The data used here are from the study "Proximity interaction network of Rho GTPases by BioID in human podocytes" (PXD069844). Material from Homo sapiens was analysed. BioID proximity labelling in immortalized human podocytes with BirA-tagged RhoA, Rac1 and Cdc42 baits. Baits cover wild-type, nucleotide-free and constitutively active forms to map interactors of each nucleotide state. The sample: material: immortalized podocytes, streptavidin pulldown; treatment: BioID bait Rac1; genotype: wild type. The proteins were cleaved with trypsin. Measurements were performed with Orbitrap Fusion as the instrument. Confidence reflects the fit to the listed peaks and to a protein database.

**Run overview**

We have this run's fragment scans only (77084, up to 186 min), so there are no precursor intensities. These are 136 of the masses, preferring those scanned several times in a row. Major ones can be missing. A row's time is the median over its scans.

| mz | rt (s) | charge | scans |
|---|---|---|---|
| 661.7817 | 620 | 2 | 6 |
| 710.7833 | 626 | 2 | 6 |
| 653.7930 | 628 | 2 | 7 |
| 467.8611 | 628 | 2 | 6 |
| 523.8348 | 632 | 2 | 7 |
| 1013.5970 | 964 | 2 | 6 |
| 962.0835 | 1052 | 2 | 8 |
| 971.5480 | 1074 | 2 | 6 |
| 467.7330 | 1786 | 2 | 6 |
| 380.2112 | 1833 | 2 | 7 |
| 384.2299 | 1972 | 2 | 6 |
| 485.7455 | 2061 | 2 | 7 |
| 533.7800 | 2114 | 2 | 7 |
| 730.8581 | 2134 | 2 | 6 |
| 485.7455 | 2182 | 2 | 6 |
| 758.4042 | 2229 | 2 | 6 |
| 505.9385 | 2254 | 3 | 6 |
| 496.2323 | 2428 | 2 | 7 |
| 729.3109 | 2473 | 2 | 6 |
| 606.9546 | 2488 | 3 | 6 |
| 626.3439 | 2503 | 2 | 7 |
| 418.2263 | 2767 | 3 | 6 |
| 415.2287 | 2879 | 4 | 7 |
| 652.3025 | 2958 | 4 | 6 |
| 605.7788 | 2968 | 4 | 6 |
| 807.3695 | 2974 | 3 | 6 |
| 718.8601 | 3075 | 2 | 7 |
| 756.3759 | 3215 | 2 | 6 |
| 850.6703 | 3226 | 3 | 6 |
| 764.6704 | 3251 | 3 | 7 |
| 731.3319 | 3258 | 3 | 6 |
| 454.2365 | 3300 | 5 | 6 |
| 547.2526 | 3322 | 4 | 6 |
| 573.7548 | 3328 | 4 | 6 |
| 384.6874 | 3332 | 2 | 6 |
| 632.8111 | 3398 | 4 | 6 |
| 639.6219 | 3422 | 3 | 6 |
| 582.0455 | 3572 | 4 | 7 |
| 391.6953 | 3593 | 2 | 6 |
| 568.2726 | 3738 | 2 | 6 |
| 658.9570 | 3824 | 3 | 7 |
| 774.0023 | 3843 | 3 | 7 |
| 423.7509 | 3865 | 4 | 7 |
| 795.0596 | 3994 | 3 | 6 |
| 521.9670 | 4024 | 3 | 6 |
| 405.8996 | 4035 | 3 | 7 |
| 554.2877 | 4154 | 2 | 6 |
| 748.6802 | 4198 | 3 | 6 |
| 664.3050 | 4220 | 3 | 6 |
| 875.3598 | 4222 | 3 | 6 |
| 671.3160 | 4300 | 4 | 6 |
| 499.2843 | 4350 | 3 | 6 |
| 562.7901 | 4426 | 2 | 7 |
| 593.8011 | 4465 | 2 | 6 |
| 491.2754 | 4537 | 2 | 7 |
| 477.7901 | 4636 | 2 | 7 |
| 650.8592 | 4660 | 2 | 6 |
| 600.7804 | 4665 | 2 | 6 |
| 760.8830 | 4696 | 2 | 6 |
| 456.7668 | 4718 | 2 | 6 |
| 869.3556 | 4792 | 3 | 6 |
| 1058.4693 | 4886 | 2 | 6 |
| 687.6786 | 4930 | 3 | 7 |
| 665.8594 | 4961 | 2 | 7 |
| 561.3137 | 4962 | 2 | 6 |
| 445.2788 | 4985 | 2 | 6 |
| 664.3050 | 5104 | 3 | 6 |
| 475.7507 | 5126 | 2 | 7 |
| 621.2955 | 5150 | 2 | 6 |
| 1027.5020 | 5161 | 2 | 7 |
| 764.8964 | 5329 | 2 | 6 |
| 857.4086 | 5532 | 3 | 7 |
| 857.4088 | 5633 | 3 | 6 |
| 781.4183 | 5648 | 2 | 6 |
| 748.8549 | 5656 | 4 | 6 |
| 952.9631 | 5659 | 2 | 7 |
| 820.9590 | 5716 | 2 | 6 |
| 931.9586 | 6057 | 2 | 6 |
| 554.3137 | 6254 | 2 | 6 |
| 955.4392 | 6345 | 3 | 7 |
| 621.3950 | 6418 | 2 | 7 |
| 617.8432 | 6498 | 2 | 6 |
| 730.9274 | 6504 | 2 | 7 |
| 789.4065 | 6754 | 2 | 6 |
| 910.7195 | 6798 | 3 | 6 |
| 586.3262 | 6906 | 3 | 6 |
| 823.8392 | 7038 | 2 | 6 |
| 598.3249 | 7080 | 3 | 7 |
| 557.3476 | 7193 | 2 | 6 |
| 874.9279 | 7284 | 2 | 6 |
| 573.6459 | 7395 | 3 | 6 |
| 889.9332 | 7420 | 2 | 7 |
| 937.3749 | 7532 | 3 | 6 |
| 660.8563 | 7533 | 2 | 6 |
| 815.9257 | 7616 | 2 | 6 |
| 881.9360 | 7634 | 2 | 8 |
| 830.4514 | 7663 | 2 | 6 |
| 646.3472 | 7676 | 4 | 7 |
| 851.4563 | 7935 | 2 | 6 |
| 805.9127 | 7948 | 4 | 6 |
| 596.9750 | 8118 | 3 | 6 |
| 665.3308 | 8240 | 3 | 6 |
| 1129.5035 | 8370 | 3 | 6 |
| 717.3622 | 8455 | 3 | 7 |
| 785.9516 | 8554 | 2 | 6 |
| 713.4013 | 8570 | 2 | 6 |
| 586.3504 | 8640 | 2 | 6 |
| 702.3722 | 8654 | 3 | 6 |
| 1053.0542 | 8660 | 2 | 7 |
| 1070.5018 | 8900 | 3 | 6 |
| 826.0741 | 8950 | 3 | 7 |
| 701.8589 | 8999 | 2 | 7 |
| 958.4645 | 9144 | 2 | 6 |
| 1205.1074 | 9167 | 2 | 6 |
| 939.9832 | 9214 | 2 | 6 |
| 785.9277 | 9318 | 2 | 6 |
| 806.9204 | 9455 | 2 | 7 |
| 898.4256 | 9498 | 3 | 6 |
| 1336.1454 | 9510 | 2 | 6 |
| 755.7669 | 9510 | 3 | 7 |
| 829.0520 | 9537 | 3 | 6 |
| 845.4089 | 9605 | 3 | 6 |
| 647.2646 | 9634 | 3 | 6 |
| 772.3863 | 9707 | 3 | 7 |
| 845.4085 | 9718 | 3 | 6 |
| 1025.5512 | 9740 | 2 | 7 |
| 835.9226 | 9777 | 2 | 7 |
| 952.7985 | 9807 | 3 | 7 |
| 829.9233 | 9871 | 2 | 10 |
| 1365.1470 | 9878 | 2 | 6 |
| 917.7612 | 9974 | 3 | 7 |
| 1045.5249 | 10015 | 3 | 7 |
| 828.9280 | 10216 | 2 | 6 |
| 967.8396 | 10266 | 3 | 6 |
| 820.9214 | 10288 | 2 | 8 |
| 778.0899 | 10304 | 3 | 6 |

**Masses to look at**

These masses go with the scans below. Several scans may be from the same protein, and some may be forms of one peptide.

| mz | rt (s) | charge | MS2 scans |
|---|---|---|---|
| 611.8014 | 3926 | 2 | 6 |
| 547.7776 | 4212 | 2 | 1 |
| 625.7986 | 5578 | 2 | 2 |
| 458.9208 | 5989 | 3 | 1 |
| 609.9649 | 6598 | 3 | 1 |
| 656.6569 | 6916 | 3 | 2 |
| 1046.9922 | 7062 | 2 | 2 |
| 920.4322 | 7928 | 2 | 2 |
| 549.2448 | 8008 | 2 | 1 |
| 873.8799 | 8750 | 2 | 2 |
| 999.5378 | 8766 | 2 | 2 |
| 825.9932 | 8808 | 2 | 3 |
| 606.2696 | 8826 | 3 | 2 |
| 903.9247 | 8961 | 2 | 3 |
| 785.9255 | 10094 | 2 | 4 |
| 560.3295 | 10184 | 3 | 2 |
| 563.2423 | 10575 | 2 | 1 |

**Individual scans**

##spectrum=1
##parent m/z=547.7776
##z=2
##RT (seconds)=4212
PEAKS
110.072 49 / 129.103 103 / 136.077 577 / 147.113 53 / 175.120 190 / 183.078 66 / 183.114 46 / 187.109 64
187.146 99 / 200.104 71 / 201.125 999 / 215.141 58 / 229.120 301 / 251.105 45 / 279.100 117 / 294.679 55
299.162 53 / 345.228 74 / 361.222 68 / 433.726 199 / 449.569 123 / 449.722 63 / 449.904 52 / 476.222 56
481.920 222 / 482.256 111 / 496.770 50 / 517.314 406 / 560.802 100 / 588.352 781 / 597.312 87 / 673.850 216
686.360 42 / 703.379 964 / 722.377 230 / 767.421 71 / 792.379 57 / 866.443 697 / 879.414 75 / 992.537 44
Fragment annotation: 201.125: a2, 703.379: y6, 588.352: y5, 866.443: y7, 136.077: immonium Y, 517.314: y4, 229.120: b2, 433.726: y7++, 175.120: y1, 279.100: YD internal, 361.222: y2, 294.679: y5++, 251.105: YD-CO internal
ID: DLYDAGVK(+58.01)R
Confidence: 0.75
Source protein: Annexin A2 (ANXA2, P07355) (or a close relative), if the peptide is right

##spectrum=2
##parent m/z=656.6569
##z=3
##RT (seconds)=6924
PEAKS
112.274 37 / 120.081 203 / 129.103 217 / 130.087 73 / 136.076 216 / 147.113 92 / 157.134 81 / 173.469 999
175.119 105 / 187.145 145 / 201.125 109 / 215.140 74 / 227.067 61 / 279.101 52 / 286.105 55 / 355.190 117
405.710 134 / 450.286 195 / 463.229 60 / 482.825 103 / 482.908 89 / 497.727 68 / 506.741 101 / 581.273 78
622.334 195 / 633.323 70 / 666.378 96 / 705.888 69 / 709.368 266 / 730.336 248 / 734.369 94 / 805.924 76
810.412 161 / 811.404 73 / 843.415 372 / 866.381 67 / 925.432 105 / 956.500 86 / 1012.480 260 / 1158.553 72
Fragment annotation: 843.415: b7, 709.368: y6, 1012.480: y9, 730.336: b6, 129.103: y1-H2O, 120.081: immonium F, 622.334: y5, 450.286: y3, 810.412: y7, 405.710: y7++, 355.190: y6++, 201.125: IS internal, 925.432: y8, 506.741: y9++, 147.113: y1, 956.500: b8, 805.924: y14++, 130.087: y1-NH3, 1158.553: b10, 497.727: y9-H2O++, 227.067: b2-H2O, 463.229: y8++
ID: (+27.99)-TDLEKDIISDTSGDFRK
Confidence: 0.85
Source protein: Annexin A2 (ANXA2, P07355) (or a close relative)

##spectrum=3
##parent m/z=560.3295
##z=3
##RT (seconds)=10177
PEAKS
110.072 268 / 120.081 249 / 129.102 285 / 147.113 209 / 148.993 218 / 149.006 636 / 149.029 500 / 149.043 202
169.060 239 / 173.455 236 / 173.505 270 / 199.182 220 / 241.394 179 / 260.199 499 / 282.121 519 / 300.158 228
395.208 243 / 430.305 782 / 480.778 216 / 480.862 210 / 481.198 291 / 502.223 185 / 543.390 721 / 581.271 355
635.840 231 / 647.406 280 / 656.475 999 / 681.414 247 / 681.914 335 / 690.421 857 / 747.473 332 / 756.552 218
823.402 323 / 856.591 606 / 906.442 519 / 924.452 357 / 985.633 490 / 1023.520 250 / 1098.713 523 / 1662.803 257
Fragment annotation: 656.475: y6, 690.421: y13++, 430.305: y4, 543.390: y5, 856.591: y8, 1098.713: y10, 282.121: SGH internal, 906.442: b9-H2O, 260.199: y2, 985.633: y9, 924.452: b9, 581.271: b6, 681.914: y13-NH3++, 823.402: b8, 129.102: y1-H2O, 110.072: immonium H, 1023.520: b10, 681.414: y13-H2O++, 395.208: LSGH internal, 169.060: b2-H2O, 300.158: b3, 147.113: y1
ID: (+27.99)-SALSGHLETVILGLLK
Confidence: 0.70
Also possible: S(+27.99)ALSGHLETVILGLLK 0.15
Localization is not certain.
Source protein: Annexin A2 (ANXA2, P07355) (or a close relative)

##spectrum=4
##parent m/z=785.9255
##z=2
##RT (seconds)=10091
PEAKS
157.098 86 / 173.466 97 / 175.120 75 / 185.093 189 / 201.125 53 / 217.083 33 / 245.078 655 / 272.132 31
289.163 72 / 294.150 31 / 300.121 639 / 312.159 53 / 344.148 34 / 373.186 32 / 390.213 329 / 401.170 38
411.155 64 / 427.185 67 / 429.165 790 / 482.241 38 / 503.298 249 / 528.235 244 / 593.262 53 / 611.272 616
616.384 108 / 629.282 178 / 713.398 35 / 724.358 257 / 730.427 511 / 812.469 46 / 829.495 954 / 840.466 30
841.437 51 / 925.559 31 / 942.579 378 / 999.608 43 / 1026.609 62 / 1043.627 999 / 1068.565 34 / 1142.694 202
Fragment annotation: 1043.627: y9, 829.495: y7, 429.165: b4, 245.078: DE internal, 300.121: b3, 611.272: b6-H2O, 730.427: y6, 942.579: y8, 390.213: y3, 724.358: b7-H2O, 503.298: y4, 528.235: b5, 1142.694: y10, 185.093: b2, 629.282: b6, 616.384: y5, 157.098: a2, 175.120: y1, 289.163: y2, 411.155: b4-H2O, 1026.609: y9-NH3, 201.125: VT internal, 841.437: b8, 812.469: y7-NH3, 401.170: a4, 713.398: y6-NH3, 344.148: VDE internal, 1068.565: b10, 217.083: DE-CO internal, 373.186: y3-NH3, 925.559: y8-NH3
ID: (+27.99)-GVDEVTIVNILTNR
Confidence: 0.90
Source protein: Annexin A2 (ANXA2, P07355)

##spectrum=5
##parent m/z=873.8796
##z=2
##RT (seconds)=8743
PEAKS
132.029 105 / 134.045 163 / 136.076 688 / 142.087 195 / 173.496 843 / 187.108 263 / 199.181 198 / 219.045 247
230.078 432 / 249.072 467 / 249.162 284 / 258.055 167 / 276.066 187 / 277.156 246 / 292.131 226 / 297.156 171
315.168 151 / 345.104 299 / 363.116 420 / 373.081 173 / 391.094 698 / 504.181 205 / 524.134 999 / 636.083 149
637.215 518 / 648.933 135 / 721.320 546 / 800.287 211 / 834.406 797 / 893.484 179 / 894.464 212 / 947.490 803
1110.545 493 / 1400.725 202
Fragment annotation: 524.134: y5, 947.490: b8, 834.406: b7, 391.094: C(+58.01)GGD internal, 136.076: immonium Y, 721.320: b6, 637.215: y6, 1110.545: b9, 249.072: y2, 230.078: GGD internal, 363.116: y4, 345.104: y4-H2O, 249.162: LY-CO internal, 219.045: C(+58.01)G internal, 277.156: LY internal, 292.131: YQ internal, 800.287: y7, 276.066: C(+58.01)GG internal, 134.045: y1, 315.168: QK(+58.01) internal
ID: GDYQK(+58.01)ALLYLC(+58.01)GGDD
Confidence: 0.65
Source protein: Annexin A2 (ANXA2, P07355) (or a close relative), if the peptide is right

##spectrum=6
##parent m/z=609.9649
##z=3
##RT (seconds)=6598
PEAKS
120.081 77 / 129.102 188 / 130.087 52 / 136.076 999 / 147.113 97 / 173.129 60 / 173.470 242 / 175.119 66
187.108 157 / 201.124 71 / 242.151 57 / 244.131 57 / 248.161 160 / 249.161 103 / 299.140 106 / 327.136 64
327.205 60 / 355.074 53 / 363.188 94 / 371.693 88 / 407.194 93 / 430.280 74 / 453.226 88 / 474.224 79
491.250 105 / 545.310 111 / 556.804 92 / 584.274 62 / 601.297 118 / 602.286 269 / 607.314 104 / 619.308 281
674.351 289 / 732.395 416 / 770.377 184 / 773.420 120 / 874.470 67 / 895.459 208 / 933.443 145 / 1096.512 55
Fragment annotation: 136.076: immonium Y, 732.395: y6, 619.308: y5, 602.286: y5-NH3, 895.459: y7, 129.102: y1-H2O, 770.377: b6, 248.161: y2, 933.443: b7, 601.297: y5-H2O, 299.140: YY-CO internal, 491.250: y4, 607.314: b5, 147.113: y1, 363.188: y3, 407.194: b3, 474.224: y4-NH3, 201.124: SL internal, 327.136: YY internal, 173.129: SL-CO internal, 242.151: IQ internal, 244.131: GK(+58.01) internal, 1096.512: b8, 130.087: y1-NH3
ID: YGK(+58.01)SLYYYIQQDTK
Confidence: 0.70
Source protein: Annexin A2 (ANXA2, P07355) (or a close relative), if the peptide is right

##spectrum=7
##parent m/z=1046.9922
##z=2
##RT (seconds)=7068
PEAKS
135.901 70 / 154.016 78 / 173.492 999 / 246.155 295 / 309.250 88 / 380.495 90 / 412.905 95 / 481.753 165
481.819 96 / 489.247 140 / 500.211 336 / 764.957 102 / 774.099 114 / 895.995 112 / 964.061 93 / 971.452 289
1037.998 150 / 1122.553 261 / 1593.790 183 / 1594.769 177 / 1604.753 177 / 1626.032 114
Fragment annotation: 500.211: b4, 246.155: y2, 971.452: b9, 1122.553: y9, 1593.790: y14, 1604.753: b14, 1037.998: precursor-H2O++, 489.247: y4
ID: (+27.99)-RAEDGSVIDYELIDQDAR
Confidence: 0.35
Source protein: Annexin A2 (ANXA2, P07355), if the peptide is right

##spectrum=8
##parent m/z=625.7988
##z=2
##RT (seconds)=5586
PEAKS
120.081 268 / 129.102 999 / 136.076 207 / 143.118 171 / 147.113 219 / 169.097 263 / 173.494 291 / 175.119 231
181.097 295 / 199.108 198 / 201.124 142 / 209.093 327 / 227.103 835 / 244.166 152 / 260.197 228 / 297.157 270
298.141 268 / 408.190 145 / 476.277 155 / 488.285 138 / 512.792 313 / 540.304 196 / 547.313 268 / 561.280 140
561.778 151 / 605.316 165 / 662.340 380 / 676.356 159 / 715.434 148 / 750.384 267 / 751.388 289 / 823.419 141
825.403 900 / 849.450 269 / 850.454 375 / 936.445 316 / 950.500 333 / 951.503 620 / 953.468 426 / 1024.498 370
Fragment annotation: 129.102: y1-H2O, 825.403: y7, 227.103: b2, 953.468: y8, 662.340: y6, 1024.498: y9, 209.093: b2-H2O, 936.445: y8-NH3, 297.157: PAQ internal, 547.313: y5, 298.141: b3, 169.097: PA internal, 260.197: y2, 147.113: y1, 136.076: immonium Y, 199.108: a2, 476.277: y4, 561.778: y10++ M+1, 408.190: b4-H2O, 561.280: y10++
ID: (+27.99)-TPAQYDASELK
Confidence: 0.80
Also possible: T(+27.99)PAQYDASELK 0.10
Localization is not certain.
Source protein: Annexin A2 (ANXA2, P07355) (or a close relative)

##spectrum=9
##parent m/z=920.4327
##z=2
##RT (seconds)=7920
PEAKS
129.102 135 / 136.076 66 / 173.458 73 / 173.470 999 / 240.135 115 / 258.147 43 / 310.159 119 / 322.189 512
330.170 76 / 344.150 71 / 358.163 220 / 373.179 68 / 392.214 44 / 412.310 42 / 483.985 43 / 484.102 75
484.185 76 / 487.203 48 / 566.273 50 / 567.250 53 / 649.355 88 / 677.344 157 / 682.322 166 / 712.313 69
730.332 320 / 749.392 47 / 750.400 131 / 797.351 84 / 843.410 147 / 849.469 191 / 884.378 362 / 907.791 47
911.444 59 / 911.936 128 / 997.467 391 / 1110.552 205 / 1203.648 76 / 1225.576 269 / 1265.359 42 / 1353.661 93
Relative to scan 2, the neutral mass is about 128.10 Da lighter. Recurring here: that scan's b6 and b7. Shifted by that mass: scan 2's y3 to 322.189 (y2 here), y7 to 682.322 (y6 here), y8 to 797.351 (y7 here), y9 to 884.378 (y8 here).
Fragment annotation: 322.189: y2, 997.467: y9, 884.378: y8, 730.332: b6, 1225.576: y11, 358.163: b3, 1110.552: y10, 682.322: y6, 677.344: y12++, 843.410: b7, 911.936: precursor-NH3++, 240.135: EK-H2O internal, 1353.661: y12, 797.351: y7, 330.170: a3, 712.313: b6-H2O, 911.444: precursor-H2O++, 487.203: b4, 258.147: EK internal
ID: (+27.99)-TDLEKDIISDTSGDFR
Confidence: 0.85
Source protein: Annexin A2 (ANXA2, P07355) (or a close relative)

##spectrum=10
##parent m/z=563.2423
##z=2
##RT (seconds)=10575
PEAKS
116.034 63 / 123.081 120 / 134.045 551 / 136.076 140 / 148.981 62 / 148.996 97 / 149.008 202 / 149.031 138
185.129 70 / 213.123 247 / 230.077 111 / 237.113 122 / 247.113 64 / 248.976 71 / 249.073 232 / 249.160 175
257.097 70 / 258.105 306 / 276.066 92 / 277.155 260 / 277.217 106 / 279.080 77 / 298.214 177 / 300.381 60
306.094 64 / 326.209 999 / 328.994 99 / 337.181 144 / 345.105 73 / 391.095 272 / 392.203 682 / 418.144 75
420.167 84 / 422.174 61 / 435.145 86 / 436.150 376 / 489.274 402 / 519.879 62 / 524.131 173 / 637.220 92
Fragment annotation: 326.209: b3, 134.045: y1, 489.274: b4, 391.095: C(+58.01)GGD internal, 277.155: LY internal, 213.123: b2, 249.073: y2, 298.214: a3, 249.160: LY-CO internal, 524.131: y5, 136.076: immonium Y, 230.077: GGD internal, 276.066: C(+58.01)GG internal, 637.220: y6, 345.105: y4-H2O, 185.129: a2, 306.094: y3, 116.034: y1-H2O
ID: (+27.99)-ALLYLC(+58.01)GGDD
Confidence: 0.85
Source protein: Annexin A2 (ANXA2, P07355) (or a close relative)

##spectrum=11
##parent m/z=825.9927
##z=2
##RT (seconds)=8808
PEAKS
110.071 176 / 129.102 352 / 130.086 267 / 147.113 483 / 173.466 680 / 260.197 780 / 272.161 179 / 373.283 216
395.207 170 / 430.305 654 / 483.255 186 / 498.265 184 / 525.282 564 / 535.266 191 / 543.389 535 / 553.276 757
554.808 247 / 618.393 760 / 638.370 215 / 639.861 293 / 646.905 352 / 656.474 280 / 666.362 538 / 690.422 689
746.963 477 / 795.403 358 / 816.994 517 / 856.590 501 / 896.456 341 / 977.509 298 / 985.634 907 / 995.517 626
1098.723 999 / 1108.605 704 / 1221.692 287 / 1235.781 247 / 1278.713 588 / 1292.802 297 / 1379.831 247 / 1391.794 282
Fragment annotation: 1098.723: y10, 985.634: y9, 260.197: y2, 618.393: y11++, 553.276: b6, 1108.605: b11, 690.422: y13++, 430.305: y4, 995.517: b10, 1278.713: b13, 525.282: a6, 666.362: b7, 543.389: y5, 816.994: precursor-H2O++, 856.590: y8, 147.113: y1, 746.963: y14++, 795.403: b8, 646.905: y12++, 129.102: y1-H2O, 896.456: b9, 977.509: b10-H2O, 1292.802: y12, 639.861: b13++, 1221.692: b12, 1391.794: b14, 656.474: y6, 130.086: y1-NH3, 1379.831: y13, 554.808: b11++, 1235.781: y11, 373.283: y3, 638.370: a7, 535.266: b6-H2O, 498.265: b10++, 272.161: b3, 110.071: immonium H, 395.207: LSGH internal
ID: SALSGHLETVILGLLK
Confidence: 0.99
Source protein: Annexin A2 (ANXA2, P07355) (or a close relative)

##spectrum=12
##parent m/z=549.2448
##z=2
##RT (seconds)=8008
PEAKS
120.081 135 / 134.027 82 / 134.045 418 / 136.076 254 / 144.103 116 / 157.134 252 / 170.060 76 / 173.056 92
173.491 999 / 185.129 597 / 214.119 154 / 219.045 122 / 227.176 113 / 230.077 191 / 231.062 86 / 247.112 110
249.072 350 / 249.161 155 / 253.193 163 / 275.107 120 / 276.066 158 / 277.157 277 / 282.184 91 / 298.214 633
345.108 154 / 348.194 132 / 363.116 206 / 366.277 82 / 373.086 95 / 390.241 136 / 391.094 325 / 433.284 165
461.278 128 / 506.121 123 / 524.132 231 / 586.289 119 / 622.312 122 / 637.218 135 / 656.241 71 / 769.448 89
Compared with scan 10, this peptide measures about 27.99 Da lighter. Shared peaks include scan 10's y1, y2, y5 and y6. Shifted by that mass: scan 10's b2 to 185.129, b3 to 298.214, b4 to 461.278.
Fragment annotation: 298.214: b3, 185.129: b2, 134.045: y1, 249.072: y2, 391.094: C(+58.01)GGD internal, 277.157: LY internal, 136.076: immonium Y, 157.134: a2, 524.132: y5, 363.116: y4, 230.077: GGD internal, 433.284: a4, 276.066: C(+58.01)GG internal, 249.161: LY-CO internal, 345.108: y4-H2O, 390.241: LLY internal, 637.218: y6, 461.278: b4, 506.121: y5-H2O, 219.045: C(+58.01)G internal, 275.107: LC(+58.01) internal, 227.176: LL internal, 247.112: LC(+58.01)-CO internal, 173.056: GD internal, 231.062: y2-H2O
ID: ALLYLC(+58.01)GGDD
Confidence: 0.99
Source protein: Annexin A2 (ANXA2, P07355) (or a close relative)

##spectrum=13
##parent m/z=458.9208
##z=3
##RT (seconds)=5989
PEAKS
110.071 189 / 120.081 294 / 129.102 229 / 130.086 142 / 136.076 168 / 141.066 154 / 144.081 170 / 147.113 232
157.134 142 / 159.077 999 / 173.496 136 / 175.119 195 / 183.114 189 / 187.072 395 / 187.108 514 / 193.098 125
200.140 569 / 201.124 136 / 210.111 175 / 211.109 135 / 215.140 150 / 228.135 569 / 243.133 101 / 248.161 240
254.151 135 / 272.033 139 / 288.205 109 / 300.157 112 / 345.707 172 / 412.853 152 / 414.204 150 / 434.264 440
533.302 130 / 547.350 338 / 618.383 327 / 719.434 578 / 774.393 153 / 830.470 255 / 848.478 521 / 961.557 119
Fragment annotation: 159.077: a2, 719.434: y6, 228.135: LN internal, 200.140: LN-CO internal, 848.478: y7, 434.264: y3, 187.072: b2, 547.350: y4, 618.383: y5, 830.470: y7-H2O, 248.161: y2, 147.113: y1, 129.102: y1-H2O, 414.204: b4, 130.086: y1-NH3, 961.557: y8, 300.157: b3
ID: DALNIETAIK(+58.01)TK
Confidence: 0.75
Source protein: Annexin A2 (ANXA2, P07355) (or a close relative), if the peptide is right

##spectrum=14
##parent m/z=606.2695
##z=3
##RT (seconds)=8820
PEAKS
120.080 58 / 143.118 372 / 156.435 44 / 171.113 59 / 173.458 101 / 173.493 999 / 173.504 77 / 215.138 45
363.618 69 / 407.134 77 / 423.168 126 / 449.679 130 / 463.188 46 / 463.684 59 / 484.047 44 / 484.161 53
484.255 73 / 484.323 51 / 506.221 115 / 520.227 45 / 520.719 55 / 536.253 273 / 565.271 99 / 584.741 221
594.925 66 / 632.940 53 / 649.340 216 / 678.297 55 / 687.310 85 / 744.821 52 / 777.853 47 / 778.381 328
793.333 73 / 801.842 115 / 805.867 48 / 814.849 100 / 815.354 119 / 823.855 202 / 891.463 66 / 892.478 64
Fragment annotation: 143.118: a2, 778.381: y6, 536.253: y4, 649.340: y5, 823.855: y14++, 423.168: y3, 815.354: y14-NH3++, 814.849: y14-H2O++, 687.310: y11++, 891.463: y7, 171.113: b2, 678.297: y11-H2O++, 744.821: y12++
ID: GLGTDEDSLIEIIC(+58.01)SR and a calcium ion in place of two protons (+37.947 Da), position not fixed by the fragments
Confidence: 0.90
Source protein: Annexin A2 (ANXA2, P07355) (or a close relative)

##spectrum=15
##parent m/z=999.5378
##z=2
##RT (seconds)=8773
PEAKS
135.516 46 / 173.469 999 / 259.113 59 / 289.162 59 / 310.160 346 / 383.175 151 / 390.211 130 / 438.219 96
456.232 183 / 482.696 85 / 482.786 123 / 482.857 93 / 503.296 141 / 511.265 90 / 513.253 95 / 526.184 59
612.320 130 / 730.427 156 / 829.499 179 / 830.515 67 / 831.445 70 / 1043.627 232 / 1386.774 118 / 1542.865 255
Compared with scan 4, this peptide measures about 427.22 Da heavier. Recurring here: scan 4's y2, y3, y4, y6, y7 and y9. Moved by the same mass: that scan's b2 to 612.320 (b4 here).
Fragment annotation: 1542.865: y14, 1043.627: y9, 456.232: b2, 829.499: y7, 730.427: y6, 503.296: y4, 612.320: b4, 390.211: y3, 1386.774: y12, 438.219: b2-H2O, 513.253: b3, 289.162: y2
ID: TK(+226.08)GVDEVTIVNILTNR
Confidence: 0.90
Source protein: Annexin A2 (ANXA2, P07355)

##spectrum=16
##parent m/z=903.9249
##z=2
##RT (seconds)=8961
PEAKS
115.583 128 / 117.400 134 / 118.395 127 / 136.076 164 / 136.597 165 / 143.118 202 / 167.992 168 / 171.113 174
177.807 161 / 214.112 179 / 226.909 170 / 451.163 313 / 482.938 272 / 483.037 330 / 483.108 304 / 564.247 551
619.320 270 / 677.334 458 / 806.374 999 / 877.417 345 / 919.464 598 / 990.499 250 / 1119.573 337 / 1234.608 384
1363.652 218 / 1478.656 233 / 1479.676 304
Fragment annotation: 806.374: y6, 919.464: y7, 564.247: y4, 677.334: y5, 1234.608: y10, 1119.573: y9, 451.163: y3, 1478.656: y12, 1363.652: y11, 143.118: a2, 171.113: b2
ID: GLGTDEDSLIEIIC(+58.01)S(+27.99)R
Confidence: 0.90
Source protein: Annexin A2 (ANXA2, P07355) (or a close relative)

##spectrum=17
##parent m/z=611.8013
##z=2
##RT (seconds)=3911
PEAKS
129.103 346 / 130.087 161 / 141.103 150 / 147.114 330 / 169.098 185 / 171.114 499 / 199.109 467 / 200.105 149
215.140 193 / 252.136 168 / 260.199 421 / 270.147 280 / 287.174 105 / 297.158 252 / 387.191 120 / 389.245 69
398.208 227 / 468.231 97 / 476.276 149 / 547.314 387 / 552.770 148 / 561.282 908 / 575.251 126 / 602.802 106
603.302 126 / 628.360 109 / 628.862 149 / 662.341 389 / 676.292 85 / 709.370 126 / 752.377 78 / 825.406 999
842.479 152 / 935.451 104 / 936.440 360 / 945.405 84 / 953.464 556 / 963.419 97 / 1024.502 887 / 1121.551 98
Fragment annotation: 825.406: y7, 561.282: y10++, 1024.502: y9, 953.464: y8, 171.114: a2, 199.109: b2, 260.199: y2, 662.341: y6, 547.314: y5, 936.440: y8-NH3, 129.103: y1-H2O, 147.114: y1, 270.147: b3, 297.158: PAQ internal, 398.208: b4, 169.098: PA internal, 252.136: b3-H2O, 130.087: y1-NH3, 141.103: PA-CO internal, 200.105: AQ internal, 476.276: y4, 552.770: y10-NH3++, 603.302: precursor-H2O++ M+1, 575.251: PAQYD internal, 602.802: precursor-H2O++, 935.451: y8-H2O, 1121.551: y10, 963.419: b9, 468.231: y8-H2O++, 945.405: b9-H2O, 389.245: y3
ID: TPAQYDASELK
Confidence: 0.99
Source protein: Annexin A2 (ANXA2, P07355) (or a close relative)

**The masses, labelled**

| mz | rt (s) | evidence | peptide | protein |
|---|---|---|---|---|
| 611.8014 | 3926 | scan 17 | TPAQYDASELK | ANXA2 (or a close relative) |
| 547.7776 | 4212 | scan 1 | DLYDAGVK(+58.01)R (uncertain) | ANXA2 (or a close relative), if the peptide is right |
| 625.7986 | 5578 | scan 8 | (+27.99)-TPAQYDASELK (site uncertain) | ANXA2 (or a close relative) |
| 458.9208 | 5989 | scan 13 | DALNIETAIK(+58.01)TK (uncertain) | ANXA2 (or a close relative), if the peptide is right |
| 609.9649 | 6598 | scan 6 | YGK(+58.01)SLYYYIQQDTK (uncertain) | ANXA2 (or a close relative), if the peptide is right |
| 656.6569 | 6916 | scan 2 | (+27.99)-TDLEKDIISDTSGDFRK | ANXA2 (or a close relative) |
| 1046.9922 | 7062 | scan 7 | (+27.99)-RAEDGSVIDYELIDQDAR (only a guess) | ANXA2, if the peptide is right |
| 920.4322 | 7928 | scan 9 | (+27.99)-TDLEKDIISDTSGDFR | ANXA2 (or a close relative) |
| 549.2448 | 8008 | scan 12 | ALLYLC(+58.01)GGDD | ANXA2 (or a close relative) |
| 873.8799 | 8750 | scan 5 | GDYQK(+58.01)ALLYLC(+58.01)GGDD (uncertain) | ANXA2 (or a close relative), if the peptide is right |
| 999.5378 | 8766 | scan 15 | TK(+226.08)GVDEVTIVNILTNR | ANXA2 |
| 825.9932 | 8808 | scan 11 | SALSGHLETVILGLLK | ANXA2 (or a close relative) |
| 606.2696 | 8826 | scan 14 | GLGTDEDSLIEIIC(+58.01)SR with a calcium ion in place of two protons (+37.947 Da) (unlocalised) | ANXA2 (or a close relative) |
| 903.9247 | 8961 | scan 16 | GLGTDEDSLIEIIC(+58.01)S(+27.99)R | ANXA2 (or a close relative) |
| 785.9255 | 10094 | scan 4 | (+27.99)-GVDEVTIVNILTNR | ANXA2 |
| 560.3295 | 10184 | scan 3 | (+27.99)-SALSGHLETVILGLLK (site uncertain) | ANXA2 (or a close relative) |
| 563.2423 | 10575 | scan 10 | (+27.99)-ALLYLC(+58.01)GGDD | ANXA2 (or a close relative) |

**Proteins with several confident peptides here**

- Scans 2, 3, 4, 8, 9, 10, 11, 12, 14, 15, 16 and 17: 8 peptides of Annexin A2 (ANXA2, P07355). These scans cover residues 48-63, 89-115, 120-135, 153-169 and 330-339 of its 339 residues. 6 of the peptides could also come from a close relative. Scans 1, 5, 6, 7 and 13 may belong here too.